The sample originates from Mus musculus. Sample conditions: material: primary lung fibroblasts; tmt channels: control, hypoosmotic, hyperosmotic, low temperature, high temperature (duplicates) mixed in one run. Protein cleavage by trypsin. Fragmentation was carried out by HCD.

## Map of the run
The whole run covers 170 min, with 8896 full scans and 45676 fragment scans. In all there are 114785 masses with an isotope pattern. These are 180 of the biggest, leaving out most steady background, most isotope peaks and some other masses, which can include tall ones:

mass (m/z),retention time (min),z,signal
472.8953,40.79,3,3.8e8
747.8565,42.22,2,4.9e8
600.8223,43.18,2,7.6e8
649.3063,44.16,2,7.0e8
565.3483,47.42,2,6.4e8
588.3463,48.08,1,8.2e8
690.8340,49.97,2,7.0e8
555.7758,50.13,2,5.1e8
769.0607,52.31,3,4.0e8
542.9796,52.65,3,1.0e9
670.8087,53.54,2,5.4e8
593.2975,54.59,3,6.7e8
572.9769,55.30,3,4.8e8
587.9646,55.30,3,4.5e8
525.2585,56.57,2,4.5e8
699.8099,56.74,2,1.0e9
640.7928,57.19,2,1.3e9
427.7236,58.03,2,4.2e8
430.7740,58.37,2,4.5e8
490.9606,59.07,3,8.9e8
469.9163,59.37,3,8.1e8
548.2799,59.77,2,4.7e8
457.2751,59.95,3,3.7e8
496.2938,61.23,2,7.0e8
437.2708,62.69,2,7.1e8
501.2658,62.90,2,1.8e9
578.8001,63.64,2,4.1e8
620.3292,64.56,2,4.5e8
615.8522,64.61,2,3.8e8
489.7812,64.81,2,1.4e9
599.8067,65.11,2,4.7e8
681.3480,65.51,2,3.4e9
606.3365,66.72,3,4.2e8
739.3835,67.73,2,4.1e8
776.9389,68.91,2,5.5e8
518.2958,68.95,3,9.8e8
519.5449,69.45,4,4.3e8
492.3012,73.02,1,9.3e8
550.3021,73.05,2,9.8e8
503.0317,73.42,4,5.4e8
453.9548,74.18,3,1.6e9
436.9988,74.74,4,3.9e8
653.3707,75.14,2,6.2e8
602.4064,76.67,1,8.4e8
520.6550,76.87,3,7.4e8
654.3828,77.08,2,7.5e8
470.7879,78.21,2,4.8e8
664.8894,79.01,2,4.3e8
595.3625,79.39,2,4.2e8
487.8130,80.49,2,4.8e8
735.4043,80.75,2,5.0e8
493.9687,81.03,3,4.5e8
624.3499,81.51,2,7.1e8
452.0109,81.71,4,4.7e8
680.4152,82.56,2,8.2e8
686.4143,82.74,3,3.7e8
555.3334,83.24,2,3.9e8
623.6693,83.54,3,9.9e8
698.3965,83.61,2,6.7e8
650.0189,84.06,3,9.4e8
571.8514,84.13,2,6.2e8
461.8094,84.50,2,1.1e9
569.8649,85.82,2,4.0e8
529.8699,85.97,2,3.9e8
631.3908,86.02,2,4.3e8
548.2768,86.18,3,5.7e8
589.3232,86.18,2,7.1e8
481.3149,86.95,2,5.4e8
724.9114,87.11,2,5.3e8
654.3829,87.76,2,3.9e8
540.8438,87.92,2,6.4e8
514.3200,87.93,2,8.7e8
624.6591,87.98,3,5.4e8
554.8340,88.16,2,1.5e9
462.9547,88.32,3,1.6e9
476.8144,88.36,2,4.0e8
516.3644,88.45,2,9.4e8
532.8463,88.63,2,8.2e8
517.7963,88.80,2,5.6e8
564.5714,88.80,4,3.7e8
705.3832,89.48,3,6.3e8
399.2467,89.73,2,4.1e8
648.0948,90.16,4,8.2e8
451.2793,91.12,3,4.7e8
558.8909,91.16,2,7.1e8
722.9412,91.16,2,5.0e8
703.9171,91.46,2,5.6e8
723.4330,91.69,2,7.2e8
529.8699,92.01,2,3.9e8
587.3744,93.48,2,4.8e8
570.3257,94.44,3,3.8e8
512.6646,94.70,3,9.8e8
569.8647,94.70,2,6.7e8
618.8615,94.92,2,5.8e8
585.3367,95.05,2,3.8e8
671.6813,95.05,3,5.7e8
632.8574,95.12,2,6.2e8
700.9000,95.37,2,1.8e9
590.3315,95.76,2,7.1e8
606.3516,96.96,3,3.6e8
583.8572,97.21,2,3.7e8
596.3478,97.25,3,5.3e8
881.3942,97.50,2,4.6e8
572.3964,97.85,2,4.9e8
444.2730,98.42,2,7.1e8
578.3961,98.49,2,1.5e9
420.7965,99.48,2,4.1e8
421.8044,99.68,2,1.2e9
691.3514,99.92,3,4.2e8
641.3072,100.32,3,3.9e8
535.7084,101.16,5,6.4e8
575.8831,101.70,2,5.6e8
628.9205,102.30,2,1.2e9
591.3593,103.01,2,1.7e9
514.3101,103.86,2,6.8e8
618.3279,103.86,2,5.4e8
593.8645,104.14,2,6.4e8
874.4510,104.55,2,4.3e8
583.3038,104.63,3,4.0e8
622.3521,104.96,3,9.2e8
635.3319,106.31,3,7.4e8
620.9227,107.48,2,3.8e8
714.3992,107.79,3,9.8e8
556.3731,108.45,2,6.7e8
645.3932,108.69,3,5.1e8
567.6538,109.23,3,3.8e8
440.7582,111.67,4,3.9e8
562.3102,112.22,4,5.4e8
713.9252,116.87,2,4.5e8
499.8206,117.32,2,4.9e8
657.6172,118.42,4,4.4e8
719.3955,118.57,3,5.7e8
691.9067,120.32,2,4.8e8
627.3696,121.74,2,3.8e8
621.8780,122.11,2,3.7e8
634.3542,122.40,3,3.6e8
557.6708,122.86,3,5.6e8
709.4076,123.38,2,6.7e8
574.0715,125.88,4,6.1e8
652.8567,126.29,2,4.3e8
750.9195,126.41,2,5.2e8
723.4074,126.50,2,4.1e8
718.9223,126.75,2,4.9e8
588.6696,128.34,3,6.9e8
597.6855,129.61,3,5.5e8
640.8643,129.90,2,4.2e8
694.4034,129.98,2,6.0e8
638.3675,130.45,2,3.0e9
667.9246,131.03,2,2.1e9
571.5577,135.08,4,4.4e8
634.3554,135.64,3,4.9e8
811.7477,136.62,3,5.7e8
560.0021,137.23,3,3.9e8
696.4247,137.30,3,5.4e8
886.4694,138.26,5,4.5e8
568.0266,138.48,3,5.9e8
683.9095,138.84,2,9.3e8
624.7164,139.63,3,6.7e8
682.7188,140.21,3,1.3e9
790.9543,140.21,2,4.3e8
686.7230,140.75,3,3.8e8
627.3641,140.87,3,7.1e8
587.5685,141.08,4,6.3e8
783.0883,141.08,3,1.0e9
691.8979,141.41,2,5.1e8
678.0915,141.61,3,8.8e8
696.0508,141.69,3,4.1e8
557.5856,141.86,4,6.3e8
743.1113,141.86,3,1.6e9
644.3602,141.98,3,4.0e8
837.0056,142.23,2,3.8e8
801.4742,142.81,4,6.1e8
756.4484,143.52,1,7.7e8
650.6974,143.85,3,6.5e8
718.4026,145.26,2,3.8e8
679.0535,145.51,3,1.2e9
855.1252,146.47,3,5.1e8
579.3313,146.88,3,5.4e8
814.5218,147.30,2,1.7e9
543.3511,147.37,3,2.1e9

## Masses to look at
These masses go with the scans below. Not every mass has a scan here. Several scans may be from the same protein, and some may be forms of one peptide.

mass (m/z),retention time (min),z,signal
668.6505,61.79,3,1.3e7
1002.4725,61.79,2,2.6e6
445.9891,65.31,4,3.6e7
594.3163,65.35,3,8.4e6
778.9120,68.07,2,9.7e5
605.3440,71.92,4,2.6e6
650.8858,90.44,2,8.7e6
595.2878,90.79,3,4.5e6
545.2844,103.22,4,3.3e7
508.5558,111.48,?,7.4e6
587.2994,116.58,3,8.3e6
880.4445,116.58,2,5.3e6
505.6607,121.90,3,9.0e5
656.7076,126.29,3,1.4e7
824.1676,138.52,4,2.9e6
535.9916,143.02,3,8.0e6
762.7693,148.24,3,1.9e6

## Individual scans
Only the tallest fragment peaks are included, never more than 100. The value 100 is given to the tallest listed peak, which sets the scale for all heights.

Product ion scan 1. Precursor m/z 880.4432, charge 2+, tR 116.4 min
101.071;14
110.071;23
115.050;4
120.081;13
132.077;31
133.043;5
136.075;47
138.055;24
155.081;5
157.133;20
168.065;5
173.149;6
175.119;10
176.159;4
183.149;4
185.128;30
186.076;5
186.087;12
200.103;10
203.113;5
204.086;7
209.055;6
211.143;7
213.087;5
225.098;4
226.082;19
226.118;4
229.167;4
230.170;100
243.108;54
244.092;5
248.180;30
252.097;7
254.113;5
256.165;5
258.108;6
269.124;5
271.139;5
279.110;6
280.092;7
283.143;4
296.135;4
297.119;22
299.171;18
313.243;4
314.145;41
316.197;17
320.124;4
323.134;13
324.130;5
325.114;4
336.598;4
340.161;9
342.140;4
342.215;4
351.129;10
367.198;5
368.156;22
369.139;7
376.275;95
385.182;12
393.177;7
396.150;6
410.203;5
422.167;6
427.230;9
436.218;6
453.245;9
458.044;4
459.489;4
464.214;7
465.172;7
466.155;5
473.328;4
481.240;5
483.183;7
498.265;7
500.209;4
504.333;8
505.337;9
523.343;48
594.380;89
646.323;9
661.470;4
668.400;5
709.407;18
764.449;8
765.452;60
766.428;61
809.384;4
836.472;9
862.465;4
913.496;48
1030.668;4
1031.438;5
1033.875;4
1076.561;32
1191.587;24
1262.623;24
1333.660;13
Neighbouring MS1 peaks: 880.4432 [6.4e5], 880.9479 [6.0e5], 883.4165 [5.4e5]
Rank 1: LANQAADYFGDAFK(tmt)
Assignment confidence: secure, 99%
Could also be: none in contention
Marked peaks: {"376.275": "y(1) +K(tmt)", "523.343": "y(2) +F", "594.380": "y(3) +A", "709.407": "y(4) +D", "766.428": "y(5) +G", "913.496": "y(6) +F", "1076.561": "y(7) +Y", "1191.587": "y(8) +D", "1262.623": "y(9) +A", "1333.660": "y(10) +A", "185.128": "b(2) +LA", "299.171": "b(3) +N", "427.230": "b(4) +Q", "498.265": "b(5) +A", "410.203": "b(4)-NH3", "481.240": "b(5)-NH3", "157.133": "a(2)", "186.087": "internal AN", "200.103": "internal QA", "243.108": "internal NQ", "244.092": "internal GDA", "258.108": "internal AAD", "271.139": "internal QAA", "314.145": "internal ANQ", "320.124": "internal FGD", "385.182": "internal ANQA", "483.183": "internal DYFG", "101.071": "Q immonium", "120.081": "F immonium", "136.075": "Y immonium", "230.170": "whole tag"}

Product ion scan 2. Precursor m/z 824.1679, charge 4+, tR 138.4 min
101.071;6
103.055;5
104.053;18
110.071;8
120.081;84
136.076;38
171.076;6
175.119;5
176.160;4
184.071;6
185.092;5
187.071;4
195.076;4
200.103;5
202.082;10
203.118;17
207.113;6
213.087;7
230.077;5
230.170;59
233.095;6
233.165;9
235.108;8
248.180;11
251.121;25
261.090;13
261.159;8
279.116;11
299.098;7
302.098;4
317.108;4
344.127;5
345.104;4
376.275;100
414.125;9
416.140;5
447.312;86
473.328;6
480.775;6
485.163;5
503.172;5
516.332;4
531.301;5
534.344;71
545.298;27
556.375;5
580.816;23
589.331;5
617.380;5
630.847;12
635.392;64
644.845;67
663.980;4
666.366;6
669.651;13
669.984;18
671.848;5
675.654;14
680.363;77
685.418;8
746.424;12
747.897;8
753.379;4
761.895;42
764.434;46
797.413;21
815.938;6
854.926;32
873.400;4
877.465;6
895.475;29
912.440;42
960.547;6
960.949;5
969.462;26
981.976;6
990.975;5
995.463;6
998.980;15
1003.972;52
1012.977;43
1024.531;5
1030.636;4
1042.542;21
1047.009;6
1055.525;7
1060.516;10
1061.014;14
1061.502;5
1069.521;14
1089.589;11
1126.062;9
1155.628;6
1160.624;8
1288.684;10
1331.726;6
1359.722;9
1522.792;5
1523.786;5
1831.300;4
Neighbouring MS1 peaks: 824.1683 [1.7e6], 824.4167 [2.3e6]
Rank 1: (tmt)-RAVEFQEAQAYADDNSLLFMETSAK(tmt) at M+1
Assignment confidence: secure, 99%
Could also be: none in contention
Marked peaks: {"376.275": "y(1) +K(tmt)", "447.312": "y(2) +A", "534.344": "y(3) +S", "635.392": "y(4) +T", "764.434": "y(5) +E", "895.475": "y(6) +M", "1042.542": "y(7) +F", "1155.628": "y(8) +L", "556.375": "b(3) +(tmt)-RAV", "685.418": "b(4) +E", "960.547": "b(6) +FQ", "480.775": "b(6)++", "1089.589": "b(7) +E", "545.298": "b(7)++", "1160.624": "b(8) +A", "580.816": "b(8)++", "1288.684": "b(9) +Q", "644.845": "b(9)++", "1359.722": "b(10) +A", "680.363": "b(10)++", "1522.792": "b(11) +Y", "761.895": "b(11)++", "797.413": "b(12)++ +A", "854.926": "b(13)++ +D", "912.440": "b(14)++ +D", "969.462": "b(15)++ +N", "1012.977": "b(16)++ +S", "1069.521": "b(17)++ +L", "1126.062": "b(18)++ +L", "516.332": "y(3)-H2O", "617.380": "y(4)-H2O", "746.424": "y(5)-H2O", "877.465": "y(6)-H2O", "1024.531": "y(7)-H2O", "671.848": "b(10)-NH3++", "753.379": "b(11)-NH3++", "960.949": "b(15)-NH3++", "1003.972": "b(16)-H2O++", "1060.516": "b(17)-H2O++", "1061.014": "b(17)-NH3++", "1331.726": "a(10)", "184.071": "internal NS-H2O", "187.071": "internal AD", "200.103": "internal AQ", "202.082": "internal NS", "207.113": "internal AY-CO", "230.077": "internal DN", "233.095": "internal ME-CO", "233.165": "internal LF-CO", "235.108": "internal AY", "251.121": "internal FM-CO", "261.090": "internal ME", "261.159": "internal LF", "279.116": "internal FM", "299.098": "internal DNS-H2O", "302.098": "internal ADD", "317.108": "internal DNS", "345.104": "internal DDN", "416.140": "internal ADDN", "101.071": "Q immonium", "104.053": "M immonium", "120.081": "F immonium", "136.076": "Y immonium", "230.170": "whole tag", "1523.786": "b(11) M+1"}

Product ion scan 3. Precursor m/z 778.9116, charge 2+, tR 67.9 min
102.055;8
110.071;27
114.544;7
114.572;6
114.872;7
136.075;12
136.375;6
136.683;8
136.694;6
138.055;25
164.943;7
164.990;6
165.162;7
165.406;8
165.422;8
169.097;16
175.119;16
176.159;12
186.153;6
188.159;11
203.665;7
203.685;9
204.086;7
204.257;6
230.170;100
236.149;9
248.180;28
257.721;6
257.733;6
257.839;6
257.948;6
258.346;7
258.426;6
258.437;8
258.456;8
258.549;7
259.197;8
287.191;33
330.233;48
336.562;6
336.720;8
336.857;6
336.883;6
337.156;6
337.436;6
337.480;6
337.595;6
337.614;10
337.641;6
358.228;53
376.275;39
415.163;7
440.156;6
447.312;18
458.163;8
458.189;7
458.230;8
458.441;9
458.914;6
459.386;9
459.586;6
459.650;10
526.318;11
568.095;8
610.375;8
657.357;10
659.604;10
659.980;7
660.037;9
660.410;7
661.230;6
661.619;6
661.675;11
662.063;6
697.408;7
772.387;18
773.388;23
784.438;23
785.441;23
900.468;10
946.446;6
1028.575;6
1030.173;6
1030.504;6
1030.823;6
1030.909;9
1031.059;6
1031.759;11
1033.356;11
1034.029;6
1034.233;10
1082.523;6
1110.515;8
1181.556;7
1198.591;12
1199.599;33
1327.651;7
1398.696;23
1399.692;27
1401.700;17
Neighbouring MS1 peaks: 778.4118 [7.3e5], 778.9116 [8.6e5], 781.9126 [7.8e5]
Rank 1: (tmt)-GAPAMDSSYAK(tmt) at M+1
Assignment confidence: secure, 99%
Could also be: none in contention
Marked peaks: {"376.275": "y(1) +K(tmt)", "447.312": "y(2) +A", "610.375": "y(3) +Y", "697.408": "y(4) +S", "784.438": "y(5) +S", "1030.504": "y(7) +MD", "1198.591": "y(9) +PA", "287.191": "b(1) +(tmt)-G", "358.228": "b(2) +A", "526.318": "b(4) +PA", "657.357": "b(5) +M", "772.387": "b(6) +D", "946.446": "b(8) +SS", "259.197": "a(1)", "330.233": "a(2)", "415.163": "internal PAMD", "136.075": "Y immonium", "230.170": "whole tag", "773.388": "b(6) M+1", "785.441": "y(5) M+1", "1199.599": "y(9) M+1"}

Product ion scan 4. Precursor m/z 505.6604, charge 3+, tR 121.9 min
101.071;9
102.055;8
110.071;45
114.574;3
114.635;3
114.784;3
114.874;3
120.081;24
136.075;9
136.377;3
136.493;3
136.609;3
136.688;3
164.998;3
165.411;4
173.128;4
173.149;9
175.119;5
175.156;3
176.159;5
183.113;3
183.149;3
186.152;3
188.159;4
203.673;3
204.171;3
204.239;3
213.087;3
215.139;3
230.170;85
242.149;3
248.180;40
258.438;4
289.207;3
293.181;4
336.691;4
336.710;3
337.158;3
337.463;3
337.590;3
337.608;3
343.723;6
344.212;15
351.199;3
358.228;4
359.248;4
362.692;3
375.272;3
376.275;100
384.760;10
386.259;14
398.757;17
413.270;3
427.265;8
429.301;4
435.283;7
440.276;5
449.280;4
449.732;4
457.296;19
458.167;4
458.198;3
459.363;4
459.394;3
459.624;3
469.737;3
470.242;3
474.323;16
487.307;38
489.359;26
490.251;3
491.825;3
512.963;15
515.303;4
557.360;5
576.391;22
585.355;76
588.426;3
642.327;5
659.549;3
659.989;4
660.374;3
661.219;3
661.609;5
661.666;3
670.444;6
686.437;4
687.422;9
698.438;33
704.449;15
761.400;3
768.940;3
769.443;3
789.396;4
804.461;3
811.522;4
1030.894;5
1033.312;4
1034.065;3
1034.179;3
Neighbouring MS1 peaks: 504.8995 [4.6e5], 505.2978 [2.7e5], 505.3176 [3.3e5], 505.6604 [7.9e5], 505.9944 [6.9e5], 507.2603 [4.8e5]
Rank 1: (tmt)-NLQLIQSIK(tmt)
Assignment confidence: secure, 99%
Could also be: none in contention
Marked peaks: {"376.275": "y(1) +K(tmt)", "489.359": "y(2) +I", "576.391": "y(3) +S", "704.449": "y(4) +Q", "344.212": "b(1) +(tmt)-N", "457.296": "b(2) +L", "585.355": "b(3) +Q", "698.438": "b(4) +L", "811.522": "b(5) +I", "359.248": "y(1)-NH3", "686.437": "y(4)-H2O", "687.422": "y(4)-NH3", "343.723": "y(4)-H2O++", "429.301": "a(2)", "557.360": "a(3)", "670.444": "a(4)", "101.071": "Q immonium", "230.170": "whole tag"}

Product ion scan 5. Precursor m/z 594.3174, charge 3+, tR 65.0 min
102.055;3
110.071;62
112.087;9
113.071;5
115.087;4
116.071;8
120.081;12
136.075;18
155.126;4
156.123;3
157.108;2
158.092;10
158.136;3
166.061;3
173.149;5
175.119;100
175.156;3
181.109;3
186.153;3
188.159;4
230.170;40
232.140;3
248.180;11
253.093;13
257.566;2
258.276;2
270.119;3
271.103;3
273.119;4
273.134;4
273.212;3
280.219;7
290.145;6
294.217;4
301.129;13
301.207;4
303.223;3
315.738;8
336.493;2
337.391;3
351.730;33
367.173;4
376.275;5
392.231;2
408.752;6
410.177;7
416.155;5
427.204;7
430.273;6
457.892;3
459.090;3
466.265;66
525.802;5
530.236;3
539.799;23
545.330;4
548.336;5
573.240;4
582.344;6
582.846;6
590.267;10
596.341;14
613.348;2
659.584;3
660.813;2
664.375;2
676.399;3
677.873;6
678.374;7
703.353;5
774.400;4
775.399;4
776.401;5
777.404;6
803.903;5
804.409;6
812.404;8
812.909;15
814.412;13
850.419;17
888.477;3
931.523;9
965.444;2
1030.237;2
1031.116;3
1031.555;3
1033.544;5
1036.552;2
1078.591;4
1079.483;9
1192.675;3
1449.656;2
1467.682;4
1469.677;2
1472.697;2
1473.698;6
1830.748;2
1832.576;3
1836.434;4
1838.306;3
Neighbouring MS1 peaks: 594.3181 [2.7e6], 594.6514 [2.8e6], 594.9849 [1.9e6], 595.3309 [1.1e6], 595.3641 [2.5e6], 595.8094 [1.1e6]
Rank 1: (tmt)-K(tmt)DNDFIYHDR
Assignment confidence: secure, 99%
Could also be: none in contention
Marked peaks: {"175.119": "y(1) +R", "290.145": "y(2) +D", "427.204": "y(3) +H", "590.267": "y(4) +Y", "703.353": "y(5) +I", "850.419": "y(6) +F", "965.444": "y(7) +D", "1079.483": "y(8) +N", "294.217": "b(1)++ +(tmt)-K(tmt)", "351.730": "b(2)++ +D", "408.752": "b(3)++ +N", "931.523": "b(4) +D", "466.265": "b(4)++", "1078.591": "b(5) +F", "539.799": "b(5)++", "596.341": "b(6)++ +I", "677.873": "b(7)++ +Y", "157.108": "y(1)-H2O", "158.092": "y(1)-NH3", "273.119": "y(2)-NH3", "410.177": "y(3)-NH3", "573.240": "y(4)-NH3", "253.093": "internal HD", "273.134": "internal YH-CO", "301.129": "internal YH", "416.155": "internal YHD", "110.071": "H immonium", "112.087": "R-NH3 immonium", "120.081": "F immonium", "136.075": "Y immonium", "230.170": "whole tag", "678.374": "b(7)++ M+1"}

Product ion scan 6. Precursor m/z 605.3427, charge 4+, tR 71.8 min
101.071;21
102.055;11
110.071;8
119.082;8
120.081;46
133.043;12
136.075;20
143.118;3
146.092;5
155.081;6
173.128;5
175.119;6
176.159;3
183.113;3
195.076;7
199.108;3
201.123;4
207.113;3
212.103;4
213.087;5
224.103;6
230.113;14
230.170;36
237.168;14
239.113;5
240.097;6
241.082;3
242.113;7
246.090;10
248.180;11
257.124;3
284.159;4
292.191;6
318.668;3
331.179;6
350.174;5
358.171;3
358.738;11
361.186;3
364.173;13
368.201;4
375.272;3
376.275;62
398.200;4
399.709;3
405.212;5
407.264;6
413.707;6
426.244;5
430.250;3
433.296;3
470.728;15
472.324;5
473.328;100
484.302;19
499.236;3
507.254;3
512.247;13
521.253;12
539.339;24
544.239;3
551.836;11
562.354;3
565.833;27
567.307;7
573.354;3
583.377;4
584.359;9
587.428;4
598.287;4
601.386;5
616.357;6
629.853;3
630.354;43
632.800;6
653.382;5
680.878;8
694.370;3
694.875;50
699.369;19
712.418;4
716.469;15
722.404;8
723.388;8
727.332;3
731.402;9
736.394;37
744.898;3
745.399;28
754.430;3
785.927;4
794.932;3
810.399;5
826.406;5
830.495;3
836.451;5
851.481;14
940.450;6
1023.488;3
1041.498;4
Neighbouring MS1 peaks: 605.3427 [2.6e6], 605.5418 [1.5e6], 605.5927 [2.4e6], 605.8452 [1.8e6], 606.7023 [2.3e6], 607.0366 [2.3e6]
Rank 1: (tmt)-K(tmt)EPPGYEETVTQQPK(tmt)
Assignment confidence: secure, 99%
Could also be: none in contention
Marked peaks: {"376.275": "y(1) +K(tmt)", "473.328": "y(2) +P", "237.168": "y(2)++", "601.386": "y(3) +Q", "830.495": "y(5) +TQ", "587.428": "b(1) +(tmt)-K(tmt)", "716.469": "b(2) +E", "358.738": "b(2)++", "407.264": "b(3)++ +P", "484.302": "b(5)++ +PG", "565.833": "b(6)++ +Y", "630.354": "b(7)++ +E", "694.875": "b(8)++ +E", "745.399": "b(9)++ +T", "794.932": "b(10)++ +V", "583.377": "y(3)-H2O", "584.359": "y(3)-NH3", "712.418": "y(4)-NH3", "736.394": "b(9)-H2O++", "785.927": "b(10)-H2O++", "836.451": "b(11)-H2O++", "155.081": "internal PG", "173.128": "internal TV-CO", "183.113": "internal TV-H2O", "201.123": "internal TV", "212.103": "internal TQ-H2O", "230.113": "internal TQ", "257.124": "internal QQ", "358.171": "internal TQQ", "544.239": "internal PPGYE", "101.071": "Q immonium", "102.055": "E immonium", "136.075": "Y immonium", "230.170": "whole tag"}

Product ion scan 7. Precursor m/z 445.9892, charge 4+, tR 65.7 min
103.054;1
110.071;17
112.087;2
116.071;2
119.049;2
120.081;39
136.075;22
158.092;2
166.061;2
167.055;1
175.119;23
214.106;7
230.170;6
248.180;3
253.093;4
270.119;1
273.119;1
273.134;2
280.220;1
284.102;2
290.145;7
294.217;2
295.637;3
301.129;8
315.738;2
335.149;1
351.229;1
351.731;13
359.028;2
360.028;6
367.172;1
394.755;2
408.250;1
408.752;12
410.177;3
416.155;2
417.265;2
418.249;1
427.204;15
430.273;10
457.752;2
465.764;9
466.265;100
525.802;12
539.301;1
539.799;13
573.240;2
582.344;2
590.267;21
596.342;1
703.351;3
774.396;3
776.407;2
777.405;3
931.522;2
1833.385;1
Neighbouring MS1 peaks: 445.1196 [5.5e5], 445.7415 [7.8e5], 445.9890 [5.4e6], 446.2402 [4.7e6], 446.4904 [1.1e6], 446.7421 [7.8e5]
The same neutral mass as scan 5, in a different charge state. Recurring here: that scan's b(4)++, b(5)++, b(6)++, y(1), y(2), y(3), y(4) and y(5).
Rank 1: (tmt)-K(tmt)DNDFIYHDR
Assignment confidence: secure, 99%
Could also be: none in contention
Marked peaks: {"175.119": "y(1) +R", "290.145": "y(2) +D", "427.204": "y(3) +H", "214.106": "y(3)++", "590.267": "y(4) +Y", "295.637": "y(4)++", "703.351": "y(5) +I", "294.217": "b(1)++ +(tmt)-K(tmt)", "351.731": "b(2)++ +D", "408.752": "b(3)++ +N", "931.522": "b(4) +D", "466.265": "b(4)++", "539.799": "b(5)++ +F", "596.342": "b(6)++ +I", "158.092": "y(1)-NH3", "273.119": "y(2)-NH3", "410.177": "y(3)-NH3", "573.240": "y(4)-NH3", "457.752": "b(4)-NH3++", "253.093": "internal HD", "273.134": "internal YH-CO", "301.129": "internal YH", "416.155": "internal YHD", "110.071": "H immonium", "112.087": "R-NH3 immonium", "120.081": "F immonium", "136.075": "Y immonium", "230.170": "whole tag"}

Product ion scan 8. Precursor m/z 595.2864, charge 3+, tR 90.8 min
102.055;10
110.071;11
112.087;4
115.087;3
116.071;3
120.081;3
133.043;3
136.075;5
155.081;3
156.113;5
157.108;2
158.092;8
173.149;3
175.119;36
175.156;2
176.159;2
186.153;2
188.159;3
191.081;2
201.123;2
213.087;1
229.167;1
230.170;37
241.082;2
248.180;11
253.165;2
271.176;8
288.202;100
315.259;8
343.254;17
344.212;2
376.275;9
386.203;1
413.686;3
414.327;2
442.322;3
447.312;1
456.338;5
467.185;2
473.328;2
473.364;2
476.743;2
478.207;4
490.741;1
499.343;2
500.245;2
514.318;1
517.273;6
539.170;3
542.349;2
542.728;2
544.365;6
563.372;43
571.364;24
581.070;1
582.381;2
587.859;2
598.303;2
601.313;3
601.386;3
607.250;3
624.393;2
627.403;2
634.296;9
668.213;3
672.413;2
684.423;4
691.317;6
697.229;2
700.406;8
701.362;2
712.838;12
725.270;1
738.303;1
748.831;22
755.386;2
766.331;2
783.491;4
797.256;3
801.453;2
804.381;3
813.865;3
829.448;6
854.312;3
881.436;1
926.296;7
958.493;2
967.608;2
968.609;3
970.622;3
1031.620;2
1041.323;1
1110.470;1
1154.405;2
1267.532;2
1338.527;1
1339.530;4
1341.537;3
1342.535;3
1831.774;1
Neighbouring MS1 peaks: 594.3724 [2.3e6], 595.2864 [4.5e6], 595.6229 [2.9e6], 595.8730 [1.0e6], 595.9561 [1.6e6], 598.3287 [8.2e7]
Rank 1: (tmt)-LLDEEEATDNDLR with a sodium ion in place of a proton (+21.982 Da) (unlocalised)
Assignment confidence: probable, 90%
Could also be: none in contention
Marked peaks: {"175.119": "y(1) +R", "288.202": "y(2) +L", "517.273": "y(4) +ND", "804.381": "y(7) +ATD", "478.207": "y(8)++ +E(na)", "542.728": "y(9)++ +E", "607.250": "y(10)++ +E", "343.254": "b(1) +(tmt)-L", "456.338": "b(2) +L", "571.364": "b(3) +D", "700.406": "b(4) +E", "829.448": "b(5) +E", "157.108": "y(1)-H2O", "158.092": "y(1)-NH3", "271.176": "y(2)-NH3", "386.203": "y(3)-NH3", "500.245": "y(4)-NH3", "315.259": "a(1)", "672.413": "a(4)", "801.453": "a(5)", "102.055": "E immonium", "112.087": "R-NH3 immonium", "230.170": "whole tag"}

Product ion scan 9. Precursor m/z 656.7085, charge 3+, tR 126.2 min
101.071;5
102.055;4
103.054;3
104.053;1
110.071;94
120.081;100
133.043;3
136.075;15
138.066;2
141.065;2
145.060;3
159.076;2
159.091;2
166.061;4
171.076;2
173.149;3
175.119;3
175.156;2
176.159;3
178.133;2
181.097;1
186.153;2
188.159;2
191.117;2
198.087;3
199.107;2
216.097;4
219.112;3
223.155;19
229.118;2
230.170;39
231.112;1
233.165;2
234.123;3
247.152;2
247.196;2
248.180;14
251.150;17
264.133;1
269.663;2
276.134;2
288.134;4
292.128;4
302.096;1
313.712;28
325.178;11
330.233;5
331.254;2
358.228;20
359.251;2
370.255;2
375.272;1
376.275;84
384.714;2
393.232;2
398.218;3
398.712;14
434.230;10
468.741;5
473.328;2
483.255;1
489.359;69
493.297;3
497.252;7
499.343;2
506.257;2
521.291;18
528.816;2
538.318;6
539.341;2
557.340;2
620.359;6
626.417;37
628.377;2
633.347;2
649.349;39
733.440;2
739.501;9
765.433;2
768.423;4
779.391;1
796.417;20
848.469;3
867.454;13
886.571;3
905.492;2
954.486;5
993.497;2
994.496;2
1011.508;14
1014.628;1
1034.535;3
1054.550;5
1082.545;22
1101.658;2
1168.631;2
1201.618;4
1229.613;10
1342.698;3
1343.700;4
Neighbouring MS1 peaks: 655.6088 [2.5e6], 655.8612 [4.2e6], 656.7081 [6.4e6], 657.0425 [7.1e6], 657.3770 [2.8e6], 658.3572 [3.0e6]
Rank 1: (tmt)-QYQFASGAFLHIK(tmt)
Assignment confidence: secure, 99%
Could also be: none in contention
Marked peaks: {"376.275": "y(1) +K(tmt)", "489.359": "y(2) +I", "626.417": "y(3) +H", "313.712": "y(3)++", "739.501": "y(4) +L", "370.255": "y(4)++", "886.571": "y(5) +F", "1014.628": "y(7) +GA", "1101.658": "y(8) +S", "358.228": "b(1) +(tmt)-Q", "521.291": "b(2) +Y", "649.349": "b(3) +Q", "796.417": "b(4) +F", "867.454": "b(5) +A", "954.486": "b(6) +S", "1011.508": "b(7) +G", "1082.545": "b(8) +A", "1229.613": "b(9) +F", "1342.698": "b(10) +L", "359.251": "y(1)-NH3", "779.391": "b(4)-NH3", "993.497": "b(7)-H2O", "330.233": "a(1)", "493.297": "a(2)", "768.423": "a(4)", "1054.550": "a(8)", "1201.618": "a(9)", "141.065": "internal AS-H2O", "145.060": "internal SG", "159.076": "internal AS", "191.117": "internal FA-CO", "198.087": "internal ASG-H2O", "216.097": "internal ASG", "219.112": "internal FA", "223.155": "internal LH-CO", "251.150": "internal LH", "264.133": "internal YQ-CO", "276.134": "internal QF", "292.128": "internal YQ", "398.218": "internal FLH", "101.071": "Q immonium", "110.071": "H immonium", "120.081": "F immonium", "136.075": "Y immonium", "230.170": "whole tag", "994.496": "b(7)-H2O M+1", "1343.700": "b(10) M+1"}

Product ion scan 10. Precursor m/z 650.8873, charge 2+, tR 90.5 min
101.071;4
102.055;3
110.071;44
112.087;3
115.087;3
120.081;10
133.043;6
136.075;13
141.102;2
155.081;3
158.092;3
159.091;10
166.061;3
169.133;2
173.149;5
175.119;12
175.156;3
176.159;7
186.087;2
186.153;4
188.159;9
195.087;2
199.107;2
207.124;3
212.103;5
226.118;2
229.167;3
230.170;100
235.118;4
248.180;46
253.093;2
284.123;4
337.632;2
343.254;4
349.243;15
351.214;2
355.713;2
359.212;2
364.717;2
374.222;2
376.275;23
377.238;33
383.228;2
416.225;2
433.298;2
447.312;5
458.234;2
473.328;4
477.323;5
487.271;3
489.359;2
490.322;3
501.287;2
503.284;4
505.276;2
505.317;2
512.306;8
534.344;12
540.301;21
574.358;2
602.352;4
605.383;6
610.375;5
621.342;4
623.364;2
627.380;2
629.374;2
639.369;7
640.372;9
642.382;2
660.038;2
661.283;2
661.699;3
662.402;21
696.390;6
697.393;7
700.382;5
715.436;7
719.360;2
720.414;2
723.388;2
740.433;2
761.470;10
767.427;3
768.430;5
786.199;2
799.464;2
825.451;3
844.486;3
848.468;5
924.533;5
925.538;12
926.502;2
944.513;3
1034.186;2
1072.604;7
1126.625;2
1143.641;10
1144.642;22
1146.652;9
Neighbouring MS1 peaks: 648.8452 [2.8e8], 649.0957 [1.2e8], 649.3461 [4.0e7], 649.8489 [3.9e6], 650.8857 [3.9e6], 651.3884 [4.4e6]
Rank 1: (tmt)-FYVGAGTK(tmt)
Assignment confidence: secure, 99%
Could also be: none in contention
Marked peaks: {"376.275": "y(1) +K(tmt)", "477.323": "y(2) +T", "534.344": "y(3) +G", "605.383": "y(4) +A", "662.402": "y(5) +G", "761.470": "y(6) +V", "924.533": "y(7) +Y", "377.238": "b(1) +(tmt)-F", "540.301": "b(2) +Y", "639.369": "b(3) +V", "696.390": "b(4) +G", "767.427": "b(5) +A", "349.243": "a(1)", "512.306": "a(2)", "186.087": "internal GAG", "120.081": "F immonium", "136.075": "Y immonium", "230.170": "whole tag"}

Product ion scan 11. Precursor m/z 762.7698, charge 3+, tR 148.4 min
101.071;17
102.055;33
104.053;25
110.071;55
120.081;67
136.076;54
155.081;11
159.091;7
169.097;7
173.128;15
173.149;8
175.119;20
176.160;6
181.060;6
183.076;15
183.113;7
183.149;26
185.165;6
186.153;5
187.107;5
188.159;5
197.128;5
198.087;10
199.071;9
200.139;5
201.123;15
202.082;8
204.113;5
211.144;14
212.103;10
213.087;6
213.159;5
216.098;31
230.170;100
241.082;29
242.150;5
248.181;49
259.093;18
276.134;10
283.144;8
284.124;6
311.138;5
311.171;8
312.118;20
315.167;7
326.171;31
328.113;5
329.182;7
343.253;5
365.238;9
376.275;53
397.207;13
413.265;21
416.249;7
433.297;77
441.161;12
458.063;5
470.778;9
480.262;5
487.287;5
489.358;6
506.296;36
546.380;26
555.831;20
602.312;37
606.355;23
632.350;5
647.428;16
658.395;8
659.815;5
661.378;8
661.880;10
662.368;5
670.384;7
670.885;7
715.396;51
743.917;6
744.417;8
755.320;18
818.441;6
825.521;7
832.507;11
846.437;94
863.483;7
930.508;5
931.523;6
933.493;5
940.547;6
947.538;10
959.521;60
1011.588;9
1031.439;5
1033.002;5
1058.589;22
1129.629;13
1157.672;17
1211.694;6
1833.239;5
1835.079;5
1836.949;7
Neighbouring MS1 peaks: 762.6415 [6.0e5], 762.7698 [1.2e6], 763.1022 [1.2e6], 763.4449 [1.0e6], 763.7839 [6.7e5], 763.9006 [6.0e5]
Rank 1: (tmt)-WADLMLVAPLDANTLGK(tmt)
Assignment confidence: secure, 99%
Could also be: none in contention
Marked peaks: {"376.275": "y(1) +K(tmt)", "433.297": "y(2) +G", "546.380": "y(3) +L", "647.428": "y(4) +T", "832.507": "y(6) +AN", "947.538": "y(7) +D", "1157.672": "y(9) +PL", "416.249": "b(1) +(tmt)-W", "487.287": "b(2) +A", "602.312": "b(3) +D", "715.396": "b(4) +L", "846.437": "b(5) +M", "959.521": "b(6) +L", "1058.589": "b(7) +V", "1129.629": "b(8) +A", "930.508": "y(7)-NH3", "818.441": "a(5)", "931.523": "a(6)", "311.171": "internal NTL-H2O", "326.171": "internal PLD", "329.182": "internal NTL", "397.207": "internal APLD", "104.053": "M immonium", "159.091": "W immonium", "230.170": "whole tag"}

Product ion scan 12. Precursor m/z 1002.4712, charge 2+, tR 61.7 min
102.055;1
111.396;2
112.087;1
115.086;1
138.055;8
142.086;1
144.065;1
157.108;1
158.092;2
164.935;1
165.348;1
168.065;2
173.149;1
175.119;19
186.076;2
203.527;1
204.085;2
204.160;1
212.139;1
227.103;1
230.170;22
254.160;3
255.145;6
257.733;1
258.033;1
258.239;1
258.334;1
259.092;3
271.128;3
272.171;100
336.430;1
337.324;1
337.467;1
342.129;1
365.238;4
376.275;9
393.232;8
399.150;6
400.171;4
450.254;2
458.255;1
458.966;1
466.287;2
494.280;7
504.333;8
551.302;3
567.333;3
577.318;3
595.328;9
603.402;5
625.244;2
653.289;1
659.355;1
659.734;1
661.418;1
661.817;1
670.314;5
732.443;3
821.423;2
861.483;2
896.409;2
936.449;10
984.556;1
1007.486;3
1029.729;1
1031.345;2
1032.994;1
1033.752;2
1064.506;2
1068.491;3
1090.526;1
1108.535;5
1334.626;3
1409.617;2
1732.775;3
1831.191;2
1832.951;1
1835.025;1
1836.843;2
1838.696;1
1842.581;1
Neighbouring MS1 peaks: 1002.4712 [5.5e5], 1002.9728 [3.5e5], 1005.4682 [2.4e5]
Rank 1: (tmt)-YTTPEDATPEPGEDPR
Assignment confidence: secure, 99%
Could also be: none in contention
Marked peaks: {"175.119": "y(1) +R", "272.171": "y(2) +P", "670.314": "y(6)", "896.409": "y(8) +PE", "1068.491": "y(10) +AT", "1409.617": "y(13) +PED", "393.232": "b(1) +(tmt)-Y", "494.280": "b(2) +T", "595.328": "b(3) +T", "821.423": "b(5) +PE", "936.449": "b(6) +D", "1007.486": "b(7) +A", "1108.535": "b(8) +T", "1334.626": "b(10) +PE", "1732.775": "b(14)", "157.108": "y(1)-H2O", "158.092": "y(1)-NH3", "254.160": "y(2)-H2O", "255.145": "y(2)-NH3", "653.289": "y(6)-NH3", "577.318": "b(3)-H2O", "1090.526": "b(8)-H2O", "365.238": "a(1)", "466.287": "a(2)", "567.333": "a(3)", "227.103": "internal PE", "342.129": "internal PED", "399.150": "internal PGED", "625.244": "internal PEPGED", "102.055": "E immonium", "112.087": "R-NH3 immonium", "230.170": "whole tag"}

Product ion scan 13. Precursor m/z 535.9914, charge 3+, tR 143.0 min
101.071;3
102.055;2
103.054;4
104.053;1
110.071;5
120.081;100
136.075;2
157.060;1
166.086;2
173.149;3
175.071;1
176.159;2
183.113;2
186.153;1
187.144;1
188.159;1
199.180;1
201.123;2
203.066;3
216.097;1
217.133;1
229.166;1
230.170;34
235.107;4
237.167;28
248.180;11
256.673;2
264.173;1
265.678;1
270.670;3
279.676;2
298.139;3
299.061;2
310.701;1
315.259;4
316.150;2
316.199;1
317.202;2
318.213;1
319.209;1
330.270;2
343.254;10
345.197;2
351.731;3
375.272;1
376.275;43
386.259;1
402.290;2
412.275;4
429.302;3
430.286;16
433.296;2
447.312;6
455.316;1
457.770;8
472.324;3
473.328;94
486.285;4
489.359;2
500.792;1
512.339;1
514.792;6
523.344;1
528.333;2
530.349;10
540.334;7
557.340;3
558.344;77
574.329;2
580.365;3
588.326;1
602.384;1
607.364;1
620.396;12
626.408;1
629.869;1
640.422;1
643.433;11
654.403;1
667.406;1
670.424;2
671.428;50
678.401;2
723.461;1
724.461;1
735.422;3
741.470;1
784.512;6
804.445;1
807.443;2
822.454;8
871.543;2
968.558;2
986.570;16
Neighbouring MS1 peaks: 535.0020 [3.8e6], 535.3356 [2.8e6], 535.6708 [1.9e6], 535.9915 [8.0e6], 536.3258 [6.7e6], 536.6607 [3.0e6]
Rank 1: (tmt)-LSQILSDFPK(tmt)
Assignment confidence: secure, 99%
Could also be: none in contention
Marked peaks: {"376.275": "y(1) +K(tmt)", "473.328": "y(2) +P", "237.167": "y(2)++", "620.396": "y(3) +F", "310.701": "y(3)++", "735.422": "y(4) +D", "822.454": "y(5) +S", "343.254": "b(1) +(tmt)-L", "430.286": "b(2) +S", "558.344": "b(3) +Q", "671.428": "b(4) +I", "784.512": "b(5) +L", "871.543": "b(6) +S", "986.570": "b(7) +D", "455.316": "y(2)-H2O", "602.384": "y(3)-H2O", "804.445": "y(5)-H2O", "412.275": "b(2)-H2O", "540.334": "b(3)-H2O", "654.403": "b(4)-NH3", "968.558": "b(7)-H2O", "315.259": "a(1)", "402.290": "a(2)", "530.349": "a(3)", "643.433": "a(4)", "175.071": "internal SD-CO", "183.113": "internal LS-H2O", "201.123": "internal LS", "203.066": "internal SD", "216.097": "internal SQ", "298.139": "internal LSD-H2O", "316.150": "internal LSD", "101.071": "Q immonium", "120.081": "F immonium", "230.170": "whole tag"}

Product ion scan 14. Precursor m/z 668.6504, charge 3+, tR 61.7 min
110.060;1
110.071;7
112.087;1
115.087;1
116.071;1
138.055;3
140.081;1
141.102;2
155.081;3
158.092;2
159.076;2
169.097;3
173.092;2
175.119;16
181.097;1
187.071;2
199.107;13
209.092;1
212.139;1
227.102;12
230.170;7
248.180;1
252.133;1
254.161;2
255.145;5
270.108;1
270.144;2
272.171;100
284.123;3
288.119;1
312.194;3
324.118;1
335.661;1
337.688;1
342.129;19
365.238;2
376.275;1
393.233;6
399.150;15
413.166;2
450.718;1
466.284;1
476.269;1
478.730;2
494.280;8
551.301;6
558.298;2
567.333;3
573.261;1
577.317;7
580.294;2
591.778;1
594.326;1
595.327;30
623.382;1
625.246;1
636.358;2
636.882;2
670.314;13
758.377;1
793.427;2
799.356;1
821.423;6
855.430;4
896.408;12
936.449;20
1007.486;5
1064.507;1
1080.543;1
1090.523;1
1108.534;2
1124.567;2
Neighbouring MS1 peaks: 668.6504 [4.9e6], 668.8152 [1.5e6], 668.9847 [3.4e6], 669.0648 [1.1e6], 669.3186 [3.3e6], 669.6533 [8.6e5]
Same neutral mass as scan 12, in a different charge state and at about the same time. Shared peaks include that scan's b(5), b(6), b(7), b(8), y(1), y(2), y(6) and y(8).
Rank 1: (tmt)-YTTPEDATPEPGEDPR
Assignment confidence: secure, 99%
Could also be: none in contention
Marked peaks: {"175.119": "y(1) +R", "272.171": "y(2) +P", "573.261": "y(5) +GED", "670.314": "y(6) +P", "335.661": "y(6)++", "799.356": "y(7) +E", "896.408": "y(8) +P", "393.233": "b(1) +(tmt)-Y", "494.280": "b(2) +T", "595.327": "b(3) +T", "821.423": "b(5) +PE", "936.449": "b(6) +D", "1007.486": "b(7) +A", "1108.534": "b(8) +T", "158.092": "y(1)-NH3", "254.161": "y(2)-H2O", "255.145": "y(2)-NH3", "476.269": "b(2)-H2O", "577.317": "b(3)-H2O", "1090.523": "b(8)-H2O", "365.238": "a(1)", "466.284": "a(2)", "567.333": "a(3)", "793.427": "a(5)", "1080.543": "a(8)", "155.081": "internal PG", "159.076": "internal DA-CO", "173.092": "internal AT", "181.097": "internal TP-H2O", "187.071": "internal DA", "199.107": "internal TP", "209.092": "internal PE-H2O", "227.102": "internal PE", "252.133": "internal ATP-H2O", "270.108": "internal DAT-H2O", "270.144": "internal ATP", "284.123": "internal EPG", "288.119": "internal DAT", "324.118": "internal PED-H2O", "342.129": "internal PED", "399.150": "internal PGED", "413.166": "internal PEDA", "625.246": "internal PEPGED", "112.087": "R-NH3 immonium", "230.170": "whole tag"}

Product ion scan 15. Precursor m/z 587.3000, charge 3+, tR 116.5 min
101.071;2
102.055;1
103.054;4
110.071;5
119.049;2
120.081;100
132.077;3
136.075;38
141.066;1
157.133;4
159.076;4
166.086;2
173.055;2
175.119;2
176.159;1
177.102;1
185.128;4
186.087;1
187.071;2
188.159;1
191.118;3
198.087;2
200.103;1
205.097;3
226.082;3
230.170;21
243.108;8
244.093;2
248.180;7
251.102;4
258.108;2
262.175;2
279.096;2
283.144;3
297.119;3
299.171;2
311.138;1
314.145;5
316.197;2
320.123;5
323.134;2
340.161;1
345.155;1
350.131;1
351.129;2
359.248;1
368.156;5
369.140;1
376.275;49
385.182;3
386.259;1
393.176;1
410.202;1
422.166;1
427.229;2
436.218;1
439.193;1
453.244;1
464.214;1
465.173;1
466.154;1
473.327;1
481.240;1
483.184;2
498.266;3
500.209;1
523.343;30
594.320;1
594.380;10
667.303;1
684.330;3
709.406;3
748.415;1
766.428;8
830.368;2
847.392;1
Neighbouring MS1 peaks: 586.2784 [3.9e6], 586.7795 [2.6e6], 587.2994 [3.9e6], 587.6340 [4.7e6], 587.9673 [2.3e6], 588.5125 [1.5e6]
Same neutral mass as scan 1, at another charge and at about the same time. Recurring here: scan 1's b(3), b(4), b(5), y(1), y(2), y(3), y(4) and y(5).
Rank 1: LANQAADYFGDAFK(tmt)
Assignment confidence: secure, 99%
Could also be: none in contention
Marked peaks: {"376.275": "y(1) +K(tmt)", "523.343": "y(2) +F", "262.175": "y(2)++", "594.380": "y(3) +A", "709.406": "y(4) +D", "766.428": "y(5) +G", "185.128": "b(2) +LA", "299.171": "b(3) +N", "427.229": "b(4) +Q", "498.266": "b(5) +A", "684.330": "b(7) +AD", "847.392": "b(8) +Y", "359.248": "y(1)-NH3", "748.415": "y(5)-H2O", "410.202": "b(4)-NH3", "481.240": "b(5)-NH3", "667.303": "b(7)-NH3", "830.368": "b(8)-NH3", "157.133": "a(2)", "159.076": "internal AD-CO", "173.055": "internal GD", "177.102": "internal FG-CO", "186.087": "internal AN", "187.071": "internal AD", "200.103": "internal QA", "205.097": "internal FG", "243.108": "internal NQ", "244.093": "internal GDA", "251.102": "internal DY-CO", "258.108": "internal AAD", "279.096": "internal DY", "283.144": "internal YF-CO", "311.138": "internal YF", "314.145": "internal ANQ", "320.123": "internal FGD", "350.131": "internal ADY", "385.182": "internal ANQA", "483.184": "internal DYFG", "101.071": "Q immonium", "120.081": "F immonium", "136.075": "Y immonium", "230.170": "whole tag"}

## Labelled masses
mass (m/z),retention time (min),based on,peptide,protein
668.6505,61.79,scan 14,(tmt)-YTTPEDATPEPGEDPR,Gnas
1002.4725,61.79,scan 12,(tmt)-YTTPEDATPEPGEDPR,Gnas
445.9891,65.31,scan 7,(tmt)-K(tmt)DNDFIYHDR,Pdcd6ip
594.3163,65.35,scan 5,(tmt)-K(tmt)DNDFIYHDR,Pdcd6ip
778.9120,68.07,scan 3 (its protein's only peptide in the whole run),(tmt)-GAPAMDSSYAK(tmt) at M+1,Mrtfa (rests on one peptide)
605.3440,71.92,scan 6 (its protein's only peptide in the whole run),(tmt)-K(tmt)EPPGYEETVTQQPK(tmt),Mrtfa (rests on one peptide)
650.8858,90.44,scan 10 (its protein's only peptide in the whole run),(tmt)-FYVGAGTK(tmt),Atp6v0a2 (rests on one peptide)
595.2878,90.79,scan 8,"(tmt)-LLDEEEATDNDLR and a sodium ion in place of a proton (+21.982 Da), position not fixed by the fragments",Pdcd6ip
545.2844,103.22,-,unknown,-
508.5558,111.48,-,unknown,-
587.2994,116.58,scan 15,LANQAADYFGDAFK(tmt),Pdcd6ip
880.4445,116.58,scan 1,LANQAADYFGDAFK(tmt),Pdcd6ip
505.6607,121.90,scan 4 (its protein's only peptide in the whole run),(tmt)-NLQLIQSIK(tmt),Znf598 (rests on one peptide)
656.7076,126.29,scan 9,(tmt)-QYQFASGAFLHIK(tmt),Pdcd6ip
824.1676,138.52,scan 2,(tmt)-RAVEFQEAQAYADDNSLLFMETSAK(tmt) at M+1,Rab5c
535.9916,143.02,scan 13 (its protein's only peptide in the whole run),(tmt)-LSQILSDFPK(tmt),Gtpbp4 (rests on one peptide)
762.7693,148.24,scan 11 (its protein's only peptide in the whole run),(tmt)-WADLMLVAPLDANTLGK(tmt),Ppcdc (rests on one peptide)

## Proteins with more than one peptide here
- Scans 1, 5, 7, 8, 9 and 15: 4 peptides of Programmed cell death 6-interacting protein (Pdcd6ip, Q9WU78). These scans cover residues 152-164, 216-229, 313-322 and 457-469 of its 869 residues.
- Scans 3 and 6: 2 peptides of Myocardin-related transcription factor A (Mrtfa, Q8K4J6). These scans cover residues 286-296 and 756-770 of its 964 residues.